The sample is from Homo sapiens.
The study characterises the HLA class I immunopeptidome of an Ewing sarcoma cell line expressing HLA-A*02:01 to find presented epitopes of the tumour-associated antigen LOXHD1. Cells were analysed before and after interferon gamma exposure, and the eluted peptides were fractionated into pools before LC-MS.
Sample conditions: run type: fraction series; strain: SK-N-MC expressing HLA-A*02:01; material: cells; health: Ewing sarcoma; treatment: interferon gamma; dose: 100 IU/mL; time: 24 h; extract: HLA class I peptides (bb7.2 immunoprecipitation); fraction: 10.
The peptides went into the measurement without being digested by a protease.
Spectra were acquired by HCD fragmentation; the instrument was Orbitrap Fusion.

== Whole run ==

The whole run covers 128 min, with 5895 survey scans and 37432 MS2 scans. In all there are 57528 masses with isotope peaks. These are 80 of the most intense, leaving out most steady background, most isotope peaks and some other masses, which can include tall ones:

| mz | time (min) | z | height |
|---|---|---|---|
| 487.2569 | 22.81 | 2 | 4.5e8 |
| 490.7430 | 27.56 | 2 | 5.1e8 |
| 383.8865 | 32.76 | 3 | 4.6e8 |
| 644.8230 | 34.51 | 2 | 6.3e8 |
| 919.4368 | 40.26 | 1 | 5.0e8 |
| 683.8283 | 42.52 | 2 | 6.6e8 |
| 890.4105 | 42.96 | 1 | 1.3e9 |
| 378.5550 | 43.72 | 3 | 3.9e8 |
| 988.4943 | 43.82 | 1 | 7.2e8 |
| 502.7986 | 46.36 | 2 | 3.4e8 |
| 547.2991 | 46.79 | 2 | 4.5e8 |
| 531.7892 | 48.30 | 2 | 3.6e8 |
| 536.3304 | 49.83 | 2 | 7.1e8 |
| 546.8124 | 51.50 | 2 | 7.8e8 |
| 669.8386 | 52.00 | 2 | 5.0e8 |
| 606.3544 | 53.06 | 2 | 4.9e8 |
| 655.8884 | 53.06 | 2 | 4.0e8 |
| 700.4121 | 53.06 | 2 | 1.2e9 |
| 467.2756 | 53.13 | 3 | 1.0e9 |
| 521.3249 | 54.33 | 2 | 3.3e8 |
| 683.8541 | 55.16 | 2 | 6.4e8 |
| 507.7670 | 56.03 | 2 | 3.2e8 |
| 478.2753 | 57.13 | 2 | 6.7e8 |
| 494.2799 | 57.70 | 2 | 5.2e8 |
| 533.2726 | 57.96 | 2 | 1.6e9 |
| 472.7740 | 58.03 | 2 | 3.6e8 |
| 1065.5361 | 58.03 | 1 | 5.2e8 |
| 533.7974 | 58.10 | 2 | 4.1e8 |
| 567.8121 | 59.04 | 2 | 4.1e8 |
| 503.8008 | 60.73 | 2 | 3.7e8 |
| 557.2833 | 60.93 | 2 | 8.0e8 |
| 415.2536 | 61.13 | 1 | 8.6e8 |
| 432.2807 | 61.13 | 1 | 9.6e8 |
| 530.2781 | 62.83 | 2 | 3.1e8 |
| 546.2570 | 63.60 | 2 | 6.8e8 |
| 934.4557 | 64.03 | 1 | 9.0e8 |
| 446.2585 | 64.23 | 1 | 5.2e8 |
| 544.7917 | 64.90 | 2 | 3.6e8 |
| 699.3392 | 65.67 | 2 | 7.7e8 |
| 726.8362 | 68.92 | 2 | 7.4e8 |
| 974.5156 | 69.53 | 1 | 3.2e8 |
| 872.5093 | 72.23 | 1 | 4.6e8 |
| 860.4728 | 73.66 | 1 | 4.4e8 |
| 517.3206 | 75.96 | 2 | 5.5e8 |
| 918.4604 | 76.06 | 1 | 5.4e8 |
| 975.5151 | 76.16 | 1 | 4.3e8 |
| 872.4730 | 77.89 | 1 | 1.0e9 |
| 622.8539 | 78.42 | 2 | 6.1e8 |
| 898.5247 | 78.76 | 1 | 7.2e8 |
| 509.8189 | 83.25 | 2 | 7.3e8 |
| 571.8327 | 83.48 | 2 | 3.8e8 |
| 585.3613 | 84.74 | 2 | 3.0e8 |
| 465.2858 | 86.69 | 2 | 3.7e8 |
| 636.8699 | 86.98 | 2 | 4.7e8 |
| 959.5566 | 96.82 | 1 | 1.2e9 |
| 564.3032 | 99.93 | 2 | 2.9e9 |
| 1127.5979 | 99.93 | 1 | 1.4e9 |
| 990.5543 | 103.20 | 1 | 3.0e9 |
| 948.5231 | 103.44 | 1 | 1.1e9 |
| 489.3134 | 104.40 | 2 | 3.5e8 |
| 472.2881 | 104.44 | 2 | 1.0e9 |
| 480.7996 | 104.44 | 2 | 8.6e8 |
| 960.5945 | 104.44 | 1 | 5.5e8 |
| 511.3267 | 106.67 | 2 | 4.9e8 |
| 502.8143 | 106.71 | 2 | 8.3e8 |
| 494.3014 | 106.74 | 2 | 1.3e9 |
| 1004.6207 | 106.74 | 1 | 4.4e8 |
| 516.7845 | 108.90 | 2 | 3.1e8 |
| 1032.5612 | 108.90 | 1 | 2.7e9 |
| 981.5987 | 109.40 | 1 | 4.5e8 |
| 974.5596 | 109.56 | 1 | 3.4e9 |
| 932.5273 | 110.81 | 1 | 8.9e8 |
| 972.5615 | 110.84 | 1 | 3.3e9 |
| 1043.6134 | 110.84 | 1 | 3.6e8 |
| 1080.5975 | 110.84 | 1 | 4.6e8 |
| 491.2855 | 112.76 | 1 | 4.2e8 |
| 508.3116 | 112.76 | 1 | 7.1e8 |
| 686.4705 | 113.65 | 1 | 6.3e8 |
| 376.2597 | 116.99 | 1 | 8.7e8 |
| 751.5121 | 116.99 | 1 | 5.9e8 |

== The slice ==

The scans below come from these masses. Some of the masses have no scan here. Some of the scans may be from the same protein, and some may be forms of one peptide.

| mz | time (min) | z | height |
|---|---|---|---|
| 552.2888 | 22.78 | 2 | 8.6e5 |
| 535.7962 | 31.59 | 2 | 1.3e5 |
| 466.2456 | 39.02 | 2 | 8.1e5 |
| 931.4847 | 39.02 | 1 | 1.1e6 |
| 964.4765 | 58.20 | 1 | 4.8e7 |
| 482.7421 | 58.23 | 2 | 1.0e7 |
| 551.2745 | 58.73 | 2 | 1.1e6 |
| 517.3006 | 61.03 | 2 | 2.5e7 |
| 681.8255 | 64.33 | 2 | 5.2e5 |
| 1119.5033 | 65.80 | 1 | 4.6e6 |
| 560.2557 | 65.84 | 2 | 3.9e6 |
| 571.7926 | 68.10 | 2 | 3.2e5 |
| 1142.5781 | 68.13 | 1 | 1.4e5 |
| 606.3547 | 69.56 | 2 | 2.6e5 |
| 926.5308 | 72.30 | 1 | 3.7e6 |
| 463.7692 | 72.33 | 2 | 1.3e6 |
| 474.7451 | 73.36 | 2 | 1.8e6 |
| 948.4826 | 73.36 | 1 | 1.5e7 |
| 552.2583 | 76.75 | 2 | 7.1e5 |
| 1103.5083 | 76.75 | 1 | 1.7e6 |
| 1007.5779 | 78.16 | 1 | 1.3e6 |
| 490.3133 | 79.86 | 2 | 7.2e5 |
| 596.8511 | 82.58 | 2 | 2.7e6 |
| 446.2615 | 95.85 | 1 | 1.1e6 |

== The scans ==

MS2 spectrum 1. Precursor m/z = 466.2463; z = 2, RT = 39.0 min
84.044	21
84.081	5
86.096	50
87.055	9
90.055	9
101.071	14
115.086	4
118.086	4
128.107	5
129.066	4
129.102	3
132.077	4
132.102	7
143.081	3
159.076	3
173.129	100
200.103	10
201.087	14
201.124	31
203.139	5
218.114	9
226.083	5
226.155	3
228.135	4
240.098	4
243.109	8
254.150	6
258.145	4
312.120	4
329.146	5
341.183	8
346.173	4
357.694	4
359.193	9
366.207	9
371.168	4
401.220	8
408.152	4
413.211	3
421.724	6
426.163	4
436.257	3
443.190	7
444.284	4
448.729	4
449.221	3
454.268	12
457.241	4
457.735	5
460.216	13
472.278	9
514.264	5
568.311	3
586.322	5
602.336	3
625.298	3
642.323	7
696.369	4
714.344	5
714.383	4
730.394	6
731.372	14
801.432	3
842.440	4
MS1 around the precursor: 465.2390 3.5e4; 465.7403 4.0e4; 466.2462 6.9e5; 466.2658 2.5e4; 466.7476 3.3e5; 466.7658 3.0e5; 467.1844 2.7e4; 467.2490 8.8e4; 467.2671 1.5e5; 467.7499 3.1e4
Marked peaks: 90.055 y1 +A, 218.114 y2 +Q, 346.173 y3 +Q, 460.216 y4 +N, 731.372 y7 +GTI, 201.124 b2 +SI, 258.145 b3 +G, 359.193 b4 +T, 472.278 b5 +I, 586.322 b6 +N, 714.383 b7 +Q, 842.440 b8 +Q, 200.103 y2-H2O, 201.087 y2-NH3, 329.146 y3-NH3, 443.190 y4-NH3, 714.344 y7-NH3, 341.183 b4-H2O, 454.268 b5-H2O, 568.311 b6-H2O, 696.369 b7-H2O, 173.129 a2, 457.241 p-H2O^2+, 457.735 p-NH3^2+, 159.076 int(GT), 228.135 int(IN), 243.109 int(NQ), 371.168 int(NQQ), 84.044 immonium Q-NH3, 86.096 immonium L/I, 87.055 immonium N, 101.071 immonium Q
Sequences that fit:
1. SIGTINQQA - 0.99
Likely interfering peptide: AAM[Oxidation]KALQAL/2 at m/z 466.77, with 132.102 y1, 143.081 b2, 203.139 y2, 444.284 y4, 602.336 b6, 730.394 b7, 801.432 b8

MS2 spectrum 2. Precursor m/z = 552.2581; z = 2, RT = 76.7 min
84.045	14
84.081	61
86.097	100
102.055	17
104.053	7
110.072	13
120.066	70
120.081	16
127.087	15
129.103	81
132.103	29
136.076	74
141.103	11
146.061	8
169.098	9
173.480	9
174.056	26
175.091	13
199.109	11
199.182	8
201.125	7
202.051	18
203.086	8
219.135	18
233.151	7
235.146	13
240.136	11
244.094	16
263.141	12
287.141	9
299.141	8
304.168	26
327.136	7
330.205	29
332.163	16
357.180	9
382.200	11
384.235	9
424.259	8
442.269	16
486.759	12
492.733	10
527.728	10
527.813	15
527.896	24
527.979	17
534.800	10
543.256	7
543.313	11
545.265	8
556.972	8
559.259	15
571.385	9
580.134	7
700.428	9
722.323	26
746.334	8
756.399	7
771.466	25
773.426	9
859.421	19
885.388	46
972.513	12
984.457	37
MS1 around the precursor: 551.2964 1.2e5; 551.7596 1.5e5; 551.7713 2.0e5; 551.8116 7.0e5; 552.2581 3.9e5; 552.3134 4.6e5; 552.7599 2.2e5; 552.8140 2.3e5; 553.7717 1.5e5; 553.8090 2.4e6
Marked peaks: 120.066 y1 +T, 219.135 y2 +V, 382.200 y3 +Y, 545.265 y4 +Y, 203.086 b2 +AM, 559.259 b5 +DQL, 722.323 b6 +Y, 885.388 b7 +Y, 984.457 b8 +V, 102.055 y1-H2O, 201.125 y2-H2O, 175.091 a2, 543.256 p-H2O^2+, 357.180 int(DQL), 84.045 immonium Q-NH3, 86.097 immonium L/I, 104.053 immonium M, 136.076 immonium Y
Sequences that fit:
1. AMDQLYYVT - 0.99

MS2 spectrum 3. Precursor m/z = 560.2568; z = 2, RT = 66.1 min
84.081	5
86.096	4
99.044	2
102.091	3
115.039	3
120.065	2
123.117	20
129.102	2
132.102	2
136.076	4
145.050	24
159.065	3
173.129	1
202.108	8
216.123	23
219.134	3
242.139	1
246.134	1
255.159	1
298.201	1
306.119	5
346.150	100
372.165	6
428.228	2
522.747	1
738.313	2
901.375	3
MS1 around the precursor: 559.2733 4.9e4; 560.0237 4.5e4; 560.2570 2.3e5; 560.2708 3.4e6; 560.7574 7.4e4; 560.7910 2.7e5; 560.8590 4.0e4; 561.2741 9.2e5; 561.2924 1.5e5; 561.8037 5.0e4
Against scan 2, the neutral mass is about 16.00 Da heavier. Shared peaks include scan 2's y1 and y2. Shifted by that mass: scan 2's b6 to 738.313, b7 to 901.375.
Marked peaks: 120.065 y1 +T, 219.134 y2 +V, 738.313 b6, 901.375 b7 +Y, 86.096 immonium L/I, 136.076 immonium Y
Sequences that fit:
1. AM[Oxidation]DQLYYVT - 0.80
2. another sequence or form - 0.20

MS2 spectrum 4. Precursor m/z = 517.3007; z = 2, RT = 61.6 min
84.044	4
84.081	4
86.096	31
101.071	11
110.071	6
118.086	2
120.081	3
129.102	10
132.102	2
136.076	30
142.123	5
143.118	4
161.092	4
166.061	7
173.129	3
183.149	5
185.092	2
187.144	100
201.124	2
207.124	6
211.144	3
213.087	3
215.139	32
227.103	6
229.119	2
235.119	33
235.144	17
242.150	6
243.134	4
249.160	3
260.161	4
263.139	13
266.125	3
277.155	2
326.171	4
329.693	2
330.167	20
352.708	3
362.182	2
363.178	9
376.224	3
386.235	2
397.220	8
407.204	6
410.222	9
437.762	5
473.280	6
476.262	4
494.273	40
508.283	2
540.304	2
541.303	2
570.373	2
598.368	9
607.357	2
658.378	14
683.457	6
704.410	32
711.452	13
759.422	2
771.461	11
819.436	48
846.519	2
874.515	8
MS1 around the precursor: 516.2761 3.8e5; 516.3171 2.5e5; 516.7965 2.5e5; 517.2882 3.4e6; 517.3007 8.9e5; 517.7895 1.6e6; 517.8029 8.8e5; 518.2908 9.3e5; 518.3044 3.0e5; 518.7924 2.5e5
Marked peaks: 118.086 y1 +V, 658.378 y6, 329.693 y6^2+, 771.461 y7 +L, 386.235 y7^2+, 263.139 b2 +YV, 376.224 b3 +L, 473.280 b4 +P, 235.144 a2, 326.171 int(PEV), 84.044 immonium E-H2O, 84.081 immonium K-NH3, 86.096 immonium L/I, 136.076 immonium Y
Sequences that fit:
1. YVLPEVSKV - 0.65
2. VYLDGILQI - 0.05
3. another sequence or form - 0.30
Different peptides fit this precursor.
Likely interfering peptide: TIDPIPHQL/2 at m/z 517.29, with 132.102 y1, 215.139 b2, 260.161 y2, 330.167 b3, 397.220 y3, 494.273 y4, 540.304 b5, 607.357 y5, 704.410 y6, 819.436 y7

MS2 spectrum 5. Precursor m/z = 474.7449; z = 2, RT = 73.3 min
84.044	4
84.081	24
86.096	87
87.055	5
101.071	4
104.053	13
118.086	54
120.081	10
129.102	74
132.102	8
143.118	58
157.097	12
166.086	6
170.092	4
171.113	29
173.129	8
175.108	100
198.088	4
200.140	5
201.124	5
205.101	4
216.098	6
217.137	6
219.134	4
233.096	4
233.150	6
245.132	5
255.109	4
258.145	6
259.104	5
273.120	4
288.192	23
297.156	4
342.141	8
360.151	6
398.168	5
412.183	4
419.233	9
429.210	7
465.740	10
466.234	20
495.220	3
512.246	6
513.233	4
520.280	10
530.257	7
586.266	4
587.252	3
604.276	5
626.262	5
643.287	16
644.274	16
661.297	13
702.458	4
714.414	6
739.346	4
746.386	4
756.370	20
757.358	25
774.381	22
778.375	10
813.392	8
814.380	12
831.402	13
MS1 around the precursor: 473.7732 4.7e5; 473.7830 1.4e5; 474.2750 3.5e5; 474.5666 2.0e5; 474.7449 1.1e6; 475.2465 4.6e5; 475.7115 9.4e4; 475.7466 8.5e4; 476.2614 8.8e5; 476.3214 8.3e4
Marked peaks: 118.086 y1 +V, 175.108 y2 +G, 288.192 y3 +L, 419.233 y4 +M, 520.280 y5 +T, 778.375 y8 +SGN, 171.113 b2 +GL, 258.145 b3 +S, 429.210 b5 +GN, 530.257 b6 +T, 661.297 b7 +M, 774.381 b8 +L, 831.402 b9 +G, 157.097 y2-H2O, 297.156 b4-H2O, 412.183 b5-NH3, 512.246 b6-H2O, 513.233 b6-NH3, 643.287 b7-H2O, 644.274 b7-NH3, 756.370 b8-H2O, 757.358 b8-NH3, 813.392 b9-H2O, 814.380 b9-NH3, 143.118 a2, 746.386 a8, 465.740 p-H2O^2+, 466.234 p-NH3^2+, 173.129 int(LS-CO), 198.088 int(NT-H2O), 201.124 int(LS), 205.101 int(TM-CO), 216.098 int(NT), 217.137 int(ML-CO), 233.096 int(TM), 245.132 int(ML), 255.109 int(GNT-H2O), 259.104 int(SGN), 273.120 int(GNT), 360.151 int(SGNT), 86.096 immonium L/I, 87.055 immonium N, 104.053 immonium M
Sequences that fit:
1. GLSGNTMLGV - 0.99

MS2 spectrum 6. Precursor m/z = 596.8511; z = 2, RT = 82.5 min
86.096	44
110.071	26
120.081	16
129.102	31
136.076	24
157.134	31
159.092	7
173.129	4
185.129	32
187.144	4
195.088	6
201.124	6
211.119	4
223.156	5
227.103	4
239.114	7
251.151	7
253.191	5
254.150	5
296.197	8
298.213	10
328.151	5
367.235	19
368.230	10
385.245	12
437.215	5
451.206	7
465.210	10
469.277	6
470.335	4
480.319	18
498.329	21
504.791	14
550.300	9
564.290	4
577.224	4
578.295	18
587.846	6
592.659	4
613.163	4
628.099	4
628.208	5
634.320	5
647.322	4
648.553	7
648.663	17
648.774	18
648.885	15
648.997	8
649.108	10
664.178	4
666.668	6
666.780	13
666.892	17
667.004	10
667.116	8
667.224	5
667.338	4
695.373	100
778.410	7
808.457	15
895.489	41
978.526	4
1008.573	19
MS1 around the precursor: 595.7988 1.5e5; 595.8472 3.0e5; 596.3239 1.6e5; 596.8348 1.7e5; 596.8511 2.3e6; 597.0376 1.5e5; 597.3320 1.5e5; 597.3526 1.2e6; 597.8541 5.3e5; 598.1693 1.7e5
Marked peaks: 368.230 y3 +HLV, 469.277 y4 +T, 695.373 y6 +PE, 808.457 y7 +L, 895.489 y8 +S, 1008.573 y9 +L, 504.791 y9^2+, 185.129 b2 +AL, 298.213 b3 +L, 385.245 b4 +S, 498.329 b5 +L, 367.235 b4-H2O, 480.319 b5-H2O, 157.134 a2, 470.335 a5, 587.846 p-H2O^2+, 173.129 int(LS-CO), 201.124 int(LS), 211.119 int(TH-CO), 223.156 int(HL-CO), 227.103 int(PE), 239.114 int(TH), 251.151 int(HL), 328.151 int(PET), 465.210 int(PETH), 578.295 int(PETHL), 86.096 immonium L/I, 110.071 immonium H
Sequences that fit:
1. ALLSLPETHLV - 0.99

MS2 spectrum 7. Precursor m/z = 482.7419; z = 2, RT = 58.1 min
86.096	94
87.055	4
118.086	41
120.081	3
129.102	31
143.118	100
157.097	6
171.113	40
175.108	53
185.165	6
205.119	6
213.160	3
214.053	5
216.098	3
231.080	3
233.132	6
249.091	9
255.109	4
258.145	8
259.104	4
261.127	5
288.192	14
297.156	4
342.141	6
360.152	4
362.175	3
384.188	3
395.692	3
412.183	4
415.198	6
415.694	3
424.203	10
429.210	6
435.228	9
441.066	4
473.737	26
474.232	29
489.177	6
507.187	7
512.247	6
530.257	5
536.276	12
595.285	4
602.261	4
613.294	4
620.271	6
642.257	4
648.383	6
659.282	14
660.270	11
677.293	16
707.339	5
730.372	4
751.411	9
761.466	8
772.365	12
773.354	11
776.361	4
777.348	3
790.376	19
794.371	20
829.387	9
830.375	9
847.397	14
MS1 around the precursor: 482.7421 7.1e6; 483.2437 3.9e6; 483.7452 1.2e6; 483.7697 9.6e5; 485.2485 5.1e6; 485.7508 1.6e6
Compared with scan 5, this peptide measures about 15.99 Da heavier. Shared peaks include scan 5's b2, b3, b5, b6, y1, y2 and y3. Moved by the same mass: scan 5's b7 to 677.293, b8 to 790.376, b9 to 847.397, y4 to 435.228, y5 to 536.276.
Marked peaks: 118.086 y1 +V, 175.108 y2 +G, 288.192 y3 +L, 435.228 y4 +M[Oxidation], 536.276 y5 +T, 707.339 y7 +GN, 794.371 y8 +S, 171.113 b2 +GL, 258.145 b3 +S, 429.210 b5 +GN, 530.257 b6 +T, 677.293 b7 +M[Oxidation], 790.376 b8 +L, 847.397 b9 +G, 157.097 y2-H2O, 730.372 y8-CH4SO, 776.361 y8-H2O, 777.348 y8-NH3, 297.156 b4-H2O, 412.183 b5-NH3, 512.247 b6-H2O, 613.294 b7-CH4SO, 659.282 b7-H2O, 660.270 b7-NH3, 772.365 b8-H2O, 773.354 b8-NH3, 829.387 b9-H2O, 830.375 b9-NH3, 143.118 a2, 473.737 p-H2O^2+, 474.232 p-NH3^2+, 216.098 int(NT), 231.080 int(TM[Oxidation]-H2O), 233.132 int(M[Oxidation]L-CO), 249.091 int(TM[Oxidation]), 259.104 int(SGN), 261.127 int(M[Oxidation]L), 360.152 int(SGNT), 362.175 int(TM[Oxidation]L), 86.096 immonium L/I, 87.055 immonium N
Sequences that fit:
1. GLSGNTM[Oxidation]LGV - 0.99

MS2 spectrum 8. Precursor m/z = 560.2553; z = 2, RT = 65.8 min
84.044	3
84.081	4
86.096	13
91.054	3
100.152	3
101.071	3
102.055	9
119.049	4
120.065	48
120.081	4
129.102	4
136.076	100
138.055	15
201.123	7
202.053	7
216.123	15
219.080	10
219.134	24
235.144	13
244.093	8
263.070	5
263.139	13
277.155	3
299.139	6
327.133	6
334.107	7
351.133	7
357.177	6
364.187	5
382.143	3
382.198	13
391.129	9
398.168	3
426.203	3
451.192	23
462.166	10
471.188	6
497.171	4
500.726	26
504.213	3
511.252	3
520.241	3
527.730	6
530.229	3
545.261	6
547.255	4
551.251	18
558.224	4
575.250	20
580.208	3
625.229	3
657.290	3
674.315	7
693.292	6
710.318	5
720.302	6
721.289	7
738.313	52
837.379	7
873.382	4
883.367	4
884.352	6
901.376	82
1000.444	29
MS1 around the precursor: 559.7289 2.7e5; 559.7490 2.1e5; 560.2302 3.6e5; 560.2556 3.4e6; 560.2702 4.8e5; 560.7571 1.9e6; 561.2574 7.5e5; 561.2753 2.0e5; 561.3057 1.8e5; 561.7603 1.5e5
Relative to scan 2, this peptide measures about 15.99 Da heavier. The peaks in common include that scan's y1, y2, y3 and y4. Moved by the same mass: scan 2's b2 to 219.080, b5 to 575.250, b6 to 738.313, b7 to 901.376, b8 to 1000.444.
Marked peaks: 120.065 y1 +T, 219.134 y2 +V, 382.198 y3 +Y, 545.261 y4 +Y, 219.080 b2 +AM[Oxidation], 334.107 b3 +D, 462.166 b4 +Q, 575.250 b5 +L, 738.313 b6 +Y, 901.376 b7 +Y, 1000.444 b8 +V, 102.055 y1-H2O, 201.123 y2-H2O, 364.187 y3-H2O, 398.168 b4-CH4SO, 511.252 b5-CH4SO, 558.224 b5-NH3, 674.315 b6-CH4SO, 720.302 b6-H2O, 721.289 b6-NH3, 837.379 b7-CH4SO, 883.367 b7-H2O, 884.352 b7-NH3, 547.255 a5, 710.318 a6, 873.382 a7, 551.251 p-H2O^2+, 235.144 int(YV-CO), 244.093 int(DQ), 263.070 int(M[Oxidation]D), 263.139 int(YV), 277.155 int(LY), 299.139 int(YY-CO), 327.133 int(YY), 357.177 int(DQL), 391.129 int(M[Oxidation]DQ), 426.203 int(YYV), 504.213 int(M[Oxidation]DQL), 520.241 int(DQLY), 84.044 immonium Q-NH3, 86.096 immonium L/I, 101.071 immonium Q, 136.076 immonium Y
Sequences that fit:
1. AM[Oxidation]DQLYYVT - 0.99

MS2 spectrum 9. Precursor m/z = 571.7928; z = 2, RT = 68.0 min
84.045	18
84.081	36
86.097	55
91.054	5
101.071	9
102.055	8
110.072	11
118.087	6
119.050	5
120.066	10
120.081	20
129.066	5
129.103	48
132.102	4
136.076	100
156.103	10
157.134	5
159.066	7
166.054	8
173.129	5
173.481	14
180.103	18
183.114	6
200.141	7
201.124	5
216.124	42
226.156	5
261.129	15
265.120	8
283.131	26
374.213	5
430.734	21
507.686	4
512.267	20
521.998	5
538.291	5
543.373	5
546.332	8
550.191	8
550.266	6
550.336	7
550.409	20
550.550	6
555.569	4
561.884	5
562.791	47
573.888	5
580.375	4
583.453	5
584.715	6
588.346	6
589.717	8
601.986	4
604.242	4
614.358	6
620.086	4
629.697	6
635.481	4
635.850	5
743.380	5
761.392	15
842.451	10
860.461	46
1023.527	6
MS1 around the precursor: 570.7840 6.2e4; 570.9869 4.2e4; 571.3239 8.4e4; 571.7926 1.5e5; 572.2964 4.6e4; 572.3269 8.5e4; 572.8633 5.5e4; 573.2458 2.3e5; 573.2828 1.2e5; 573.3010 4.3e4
Marked peaks: 120.066 y1 +T, 283.131 y2 +Y, 261.129 b2 +LM[Oxidation], 374.213 b3 +L, 761.392 b7, 860.461 b8 +V, 1023.527 b9 +Y, 102.055 y1-H2O, 265.120 y2-H2O, 743.380 b7-H2O, 842.451 b8-H2O, 562.791 p-H2O^2+, 173.129 int(LS-CO), 183.114 int(LS-H2O), 201.124 int(LS), 84.045 immonium Q-NH3, 86.097 immonium L/I, 101.071 immonium Q, 136.076 immonium Y
Sequences that fit:
1. LM[Oxidation]LSATQVYT - 0.99

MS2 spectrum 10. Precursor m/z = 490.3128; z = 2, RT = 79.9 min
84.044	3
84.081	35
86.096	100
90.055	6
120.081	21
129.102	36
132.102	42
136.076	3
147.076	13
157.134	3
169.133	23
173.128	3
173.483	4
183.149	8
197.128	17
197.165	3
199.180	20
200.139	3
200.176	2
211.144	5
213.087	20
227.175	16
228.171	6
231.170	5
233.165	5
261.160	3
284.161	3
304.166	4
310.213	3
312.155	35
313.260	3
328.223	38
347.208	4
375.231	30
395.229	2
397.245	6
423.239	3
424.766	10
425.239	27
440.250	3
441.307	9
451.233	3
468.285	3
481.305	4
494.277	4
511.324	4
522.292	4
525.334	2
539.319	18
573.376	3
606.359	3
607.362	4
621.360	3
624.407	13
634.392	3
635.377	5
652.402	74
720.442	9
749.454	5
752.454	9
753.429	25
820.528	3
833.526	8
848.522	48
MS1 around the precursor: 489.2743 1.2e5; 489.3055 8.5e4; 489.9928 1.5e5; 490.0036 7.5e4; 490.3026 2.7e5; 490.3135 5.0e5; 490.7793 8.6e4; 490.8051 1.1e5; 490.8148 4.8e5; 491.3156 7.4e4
Marked peaks: 132.102 y1 +L, 231.170 y2 +V, 328.223 y3 +P, 441.307 y4 +L, 752.454 y7 +PDV, 228.171 b2 +KV, 440.250 b4 +PD, 539.319 b5 +V, 652.402 b6 +L, 749.454 b7 +P, 375.231 b7^2+, 848.522 b8 +V, 424.766 b8^2+, 310.213 y3-H2O, 211.144 b2-NH3, 522.292 b5-NH3, 261.160 b5-H2O^2+, 634.392 b6-H2O, 635.377 b6-NH3, 200.176 a2, 511.324 a5, 624.407 a6, 820.528 a8, 481.305 p-H2O^2+, 169.133 int(VP-CO), 197.128 int(VP), 213.087 int(PD), 312.155 int(VPD), 425.239 int(PDVL), 621.360 int(PDVLPV), 84.081 immonium K-NH3, 86.096 immonium L/I
Sequences that fit:
1. KVPDVLPVL - 0.99

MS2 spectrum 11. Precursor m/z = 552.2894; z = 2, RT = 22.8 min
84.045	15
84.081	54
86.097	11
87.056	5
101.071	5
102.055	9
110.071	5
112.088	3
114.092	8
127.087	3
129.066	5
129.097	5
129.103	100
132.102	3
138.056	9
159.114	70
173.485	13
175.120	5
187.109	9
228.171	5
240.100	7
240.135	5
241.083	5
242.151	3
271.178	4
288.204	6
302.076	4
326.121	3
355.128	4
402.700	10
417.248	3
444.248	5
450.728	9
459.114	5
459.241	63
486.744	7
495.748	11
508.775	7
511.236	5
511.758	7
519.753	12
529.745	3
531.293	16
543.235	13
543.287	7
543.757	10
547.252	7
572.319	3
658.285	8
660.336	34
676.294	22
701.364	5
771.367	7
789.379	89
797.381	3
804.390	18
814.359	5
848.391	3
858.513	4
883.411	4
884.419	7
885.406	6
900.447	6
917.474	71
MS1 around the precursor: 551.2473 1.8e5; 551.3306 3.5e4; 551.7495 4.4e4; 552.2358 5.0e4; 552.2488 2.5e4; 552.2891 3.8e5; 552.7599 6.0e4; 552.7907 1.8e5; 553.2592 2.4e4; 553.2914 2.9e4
Marked peaks: 132.102 y1 +L, 288.204 y2 +R, 417.248 y3 +E, 531.293 y4 +N, 660.336 y5 +E, 789.379 y6 +E, 917.474 y7 +K, 459.241 y7^2+, 508.775 y8^2+ +V, 187.109 b2 +SV, 444.248 b4 +KE, 486.744 b8^2+, 114.092 y1-H2O, 271.178 y2-NH3, 771.367 y6-H2O, 900.447 y7-NH3, 450.728 y7-NH3^2+, 159.114 a2, 543.287 p-H2O^2+, 228.171 int(VK), 84.045 immonium E-H2O, 84.081 immonium K-NH3, 86.097 immonium L/I, 87.056 immonium N, 102.055 immonium E, 112.088 immonium R-NH3
Sequences that fit:
1. SVKEENERL - 0.99

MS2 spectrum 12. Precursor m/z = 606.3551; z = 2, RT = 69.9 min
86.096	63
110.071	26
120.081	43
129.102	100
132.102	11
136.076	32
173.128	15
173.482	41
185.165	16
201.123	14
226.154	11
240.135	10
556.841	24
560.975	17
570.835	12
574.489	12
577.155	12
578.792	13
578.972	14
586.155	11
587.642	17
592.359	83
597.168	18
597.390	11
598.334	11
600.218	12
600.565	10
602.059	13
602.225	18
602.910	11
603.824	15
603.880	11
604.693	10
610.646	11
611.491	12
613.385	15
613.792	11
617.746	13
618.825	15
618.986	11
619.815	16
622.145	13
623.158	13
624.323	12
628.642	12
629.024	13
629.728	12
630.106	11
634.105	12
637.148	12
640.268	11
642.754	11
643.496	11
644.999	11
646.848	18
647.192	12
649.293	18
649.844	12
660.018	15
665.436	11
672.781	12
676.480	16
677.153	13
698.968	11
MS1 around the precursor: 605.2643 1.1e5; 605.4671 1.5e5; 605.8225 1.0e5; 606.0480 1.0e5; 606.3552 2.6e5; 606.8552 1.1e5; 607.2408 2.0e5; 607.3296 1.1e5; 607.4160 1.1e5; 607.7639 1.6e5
Marked peaks: no ion series assigned
Sequences that fit: no confident match

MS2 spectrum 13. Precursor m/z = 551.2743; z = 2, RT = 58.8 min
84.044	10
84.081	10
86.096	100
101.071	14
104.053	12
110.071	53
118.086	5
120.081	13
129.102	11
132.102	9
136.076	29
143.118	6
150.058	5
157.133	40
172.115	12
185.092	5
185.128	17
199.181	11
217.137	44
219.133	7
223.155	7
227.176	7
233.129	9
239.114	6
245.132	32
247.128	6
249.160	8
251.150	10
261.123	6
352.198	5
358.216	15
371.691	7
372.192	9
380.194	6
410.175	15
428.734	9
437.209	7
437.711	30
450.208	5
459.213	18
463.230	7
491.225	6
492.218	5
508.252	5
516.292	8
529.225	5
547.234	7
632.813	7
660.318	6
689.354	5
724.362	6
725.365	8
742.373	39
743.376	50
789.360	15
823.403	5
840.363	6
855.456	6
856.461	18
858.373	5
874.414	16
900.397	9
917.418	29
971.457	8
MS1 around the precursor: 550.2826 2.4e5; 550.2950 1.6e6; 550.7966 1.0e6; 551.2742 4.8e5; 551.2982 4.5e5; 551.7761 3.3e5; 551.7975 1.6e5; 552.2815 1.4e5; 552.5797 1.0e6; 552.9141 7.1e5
Marked peaks: 150.058 y1 +M, 410.175 y3 +PY, 547.234 y4 +H, 660.318 y5 +L, 789.360 y6 +E, 917.418 y7 +Q, 459.213 y7^2+, 185.128 b2 +AL, 529.225 y4-H2O, 900.397 y7-NH3, 450.208 y7-H2O^2+, 157.133 a2, 380.194 int(ELH), 508.252 int(QELH), 84.044 immonium E-H2O, 86.096 immonium L/I, 101.071 immonium Q, 104.053 immonium M, 110.071 immonium H, 136.076 immonium Y
Sequences that fit:
1. ALQELHPYM - 0.99

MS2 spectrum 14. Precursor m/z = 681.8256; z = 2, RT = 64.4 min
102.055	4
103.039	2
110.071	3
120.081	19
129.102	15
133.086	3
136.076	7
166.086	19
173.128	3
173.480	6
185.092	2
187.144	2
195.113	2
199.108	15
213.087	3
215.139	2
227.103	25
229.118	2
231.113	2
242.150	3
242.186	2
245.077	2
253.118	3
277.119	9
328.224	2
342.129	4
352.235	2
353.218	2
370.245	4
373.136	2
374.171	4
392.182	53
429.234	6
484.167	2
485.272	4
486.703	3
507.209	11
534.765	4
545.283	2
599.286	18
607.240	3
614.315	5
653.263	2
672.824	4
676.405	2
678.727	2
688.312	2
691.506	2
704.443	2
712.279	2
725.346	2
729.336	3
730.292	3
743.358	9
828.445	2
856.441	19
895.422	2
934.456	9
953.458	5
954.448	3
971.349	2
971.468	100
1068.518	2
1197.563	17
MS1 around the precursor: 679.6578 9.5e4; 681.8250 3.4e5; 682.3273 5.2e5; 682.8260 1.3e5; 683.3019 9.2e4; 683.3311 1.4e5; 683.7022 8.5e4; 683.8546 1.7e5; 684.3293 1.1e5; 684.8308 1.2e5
Marked peaks: 166.086 y1 +F, 392.182 y3 +PE, 507.209 y4 +D, 242.186 b2 +KL, 370.245 b3 +Q, 485.272 b4 +D, 614.315 b5 +E, 743.358 b6 +E, 856.441 b7 +L, 971.468 b8 +D, 1068.518 b9 +P, 534.765 b9^2+, 1197.563 b10 +E, 599.286 b10^2+, 277.119 y2-H2O, 374.171 y3-H2O, 352.235 b3-H2O, 353.218 b3-NH3, 725.346 b6-H2O, 953.458 b8-H2O, 954.448 b8-NH3, 828.445 a7, 672.824 p-H2O^2+, 185.092 int(DP-CO), 199.108 int(PE-CO), 213.087 int(DP), 227.103 int(PE), 229.118 int(LD), 242.150 int(LQ), 245.077 int(DE), 342.129 int(DPE), 373.136 int(QDE), 102.055 immonium E, 120.081 immonium F
Sequences that fit:
1. KLQDEELDPEF - 0.99

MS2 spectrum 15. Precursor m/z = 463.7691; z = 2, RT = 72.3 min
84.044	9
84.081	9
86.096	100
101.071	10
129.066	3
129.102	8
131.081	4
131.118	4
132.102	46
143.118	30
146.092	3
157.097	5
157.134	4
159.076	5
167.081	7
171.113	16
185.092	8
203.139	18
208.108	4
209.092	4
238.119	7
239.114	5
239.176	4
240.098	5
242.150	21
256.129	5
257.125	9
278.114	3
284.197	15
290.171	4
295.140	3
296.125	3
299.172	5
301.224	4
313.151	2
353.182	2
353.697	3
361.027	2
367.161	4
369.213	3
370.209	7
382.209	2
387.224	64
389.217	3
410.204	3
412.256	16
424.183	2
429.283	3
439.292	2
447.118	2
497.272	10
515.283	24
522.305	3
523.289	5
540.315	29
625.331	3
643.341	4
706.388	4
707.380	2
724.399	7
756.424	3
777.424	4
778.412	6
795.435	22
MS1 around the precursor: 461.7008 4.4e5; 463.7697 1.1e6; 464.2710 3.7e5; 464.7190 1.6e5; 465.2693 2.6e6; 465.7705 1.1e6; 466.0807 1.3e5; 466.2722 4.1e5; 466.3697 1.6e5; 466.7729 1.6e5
Marked peaks: 132.102 y1 +L, 203.139 y2 +A, 290.171 y3 +S, 387.224 y4 +P, 515.283 y5 +Q, 643.341 y6 +Q, 756.424 y7 +L, 171.113 b2 +GL, 284.197 b3 +L, 412.256 b4 +Q, 540.315 b5 +Q, 724.399 b7 +PS, 795.435 b8 +A, 369.213 y4-H2O, 497.272 y5-H2O, 625.331 y6-H2O, 522.305 b5-H2O, 523.289 b5-NH3, 706.388 b7-H2O, 777.424 b8-H2O, 778.412 b8-NH3, 143.118 a2, 131.081 int(SA-CO), 157.097 int(PS-CO), 159.076 int(SA), 167.081 int(PS-H2O), 185.092 int(PS), 238.119 int(PSA-H2O), 242.150 int(LQ), 256.129 int(PSA), 257.125 int(QQ), 295.140 int(QPS-H2O), 313.151 int(QPS), 370.209 int(LQQ), 84.044 immonium Q-NH3, 86.096 immonium L/I, 101.071 immonium Q
Sequences that fit:
1. GLLQQPSAL - 0.99

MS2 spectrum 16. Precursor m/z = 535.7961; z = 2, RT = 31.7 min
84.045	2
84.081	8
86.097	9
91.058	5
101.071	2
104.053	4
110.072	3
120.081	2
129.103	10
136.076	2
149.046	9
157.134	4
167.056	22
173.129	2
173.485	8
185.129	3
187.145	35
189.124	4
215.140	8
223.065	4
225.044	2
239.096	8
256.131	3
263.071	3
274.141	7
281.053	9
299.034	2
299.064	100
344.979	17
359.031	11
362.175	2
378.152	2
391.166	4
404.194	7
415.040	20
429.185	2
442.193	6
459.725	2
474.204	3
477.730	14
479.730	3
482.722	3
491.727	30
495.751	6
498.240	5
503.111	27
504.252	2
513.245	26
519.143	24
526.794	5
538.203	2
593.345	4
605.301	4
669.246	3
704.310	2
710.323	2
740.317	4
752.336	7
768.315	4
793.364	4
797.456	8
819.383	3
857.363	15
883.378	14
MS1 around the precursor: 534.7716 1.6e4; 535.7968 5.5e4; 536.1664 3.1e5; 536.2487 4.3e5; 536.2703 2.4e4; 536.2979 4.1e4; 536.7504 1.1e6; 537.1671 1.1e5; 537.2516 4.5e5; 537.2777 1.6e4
Marked peaks: no ion series assigned
Sequences that fit: unidentified

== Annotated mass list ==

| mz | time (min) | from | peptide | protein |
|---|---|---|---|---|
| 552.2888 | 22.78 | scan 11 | SVKEENERL | CDK5RAP2 |
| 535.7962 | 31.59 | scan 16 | unknown | - |
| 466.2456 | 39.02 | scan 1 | SIGTINQQA | GBP1 |
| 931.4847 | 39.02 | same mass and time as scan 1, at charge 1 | SIGTINQQA | GBP1 |
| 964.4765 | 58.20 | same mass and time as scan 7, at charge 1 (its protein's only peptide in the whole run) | GLSGNTM[Oxidation]LGV | ACTL6A (or a close relative) (rests on one peptide) |
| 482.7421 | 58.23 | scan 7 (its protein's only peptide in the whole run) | GLSGNTM[Oxidation]LGV | ACTL6A (or a close relative) (rests on one peptide) |
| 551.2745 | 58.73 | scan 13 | ALQELHPYM | URB1 |
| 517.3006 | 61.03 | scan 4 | YVLPEVSKV (uncertain) | EIF2B4, if the peptide is right |
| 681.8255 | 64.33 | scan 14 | KLQDEELDPEF | GBP1 (or a close relative) |
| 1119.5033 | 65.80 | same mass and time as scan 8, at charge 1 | AM[Oxidation]DQLYYVT | GBP1 (or a close relative) |
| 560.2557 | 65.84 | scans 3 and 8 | AM[Oxidation]DQLYYVT | GBP1 (or a close relative) |
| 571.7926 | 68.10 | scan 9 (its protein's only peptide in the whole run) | LM[Oxidation]LSATQVYT | RNF13 (rests on one peptide) |
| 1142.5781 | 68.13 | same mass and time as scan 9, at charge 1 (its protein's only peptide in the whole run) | LM[Oxidation]LSATQVYT | RNF13 (rests on one peptide) |
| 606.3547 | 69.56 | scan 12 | unknown | - |
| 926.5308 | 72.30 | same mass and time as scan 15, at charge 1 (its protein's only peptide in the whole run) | GLLQQPSAL | MRPL2 (rests on one peptide) |
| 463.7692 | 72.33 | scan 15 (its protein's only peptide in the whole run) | GLLQQPSAL | MRPL2 (rests on one peptide) |
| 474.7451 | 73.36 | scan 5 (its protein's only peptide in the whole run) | GLSGNTMLGV | ACTL6A (or a close relative) (rests on one peptide) |
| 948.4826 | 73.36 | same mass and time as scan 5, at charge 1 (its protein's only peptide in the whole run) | GLSGNTMLGV | ACTL6A (or a close relative) (rests on one peptide) |
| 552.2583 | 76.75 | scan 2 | AMDQLYYVT | GBP1 (or a close relative) |
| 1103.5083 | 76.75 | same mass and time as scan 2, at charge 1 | AMDQLYYVT | GBP1 (or a close relative) |
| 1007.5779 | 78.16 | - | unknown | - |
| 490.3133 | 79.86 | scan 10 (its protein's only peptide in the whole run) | KVPDVLPVL | ELOA (rests on one peptide) |
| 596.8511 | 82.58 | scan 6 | ALLSLPETHLV | URB1 |
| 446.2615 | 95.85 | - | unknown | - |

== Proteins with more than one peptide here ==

- Scans 1, 2, 8 and 14: 3 peptides of Guanylate-binding protein 1 (GBP1, P32455). These scans cover residues 130-146 and 252-262 of its 592 residues. 2 of the peptides could also come from a close relative. Scan 3 may belong here too.
- Scans 6 and 13: 2 peptides of Nucleolar pre-ribosomal-associated protein 1 (URB1, O60287). These scans cover residues 1107-1115 and 1126-1136 of its 2271 residues.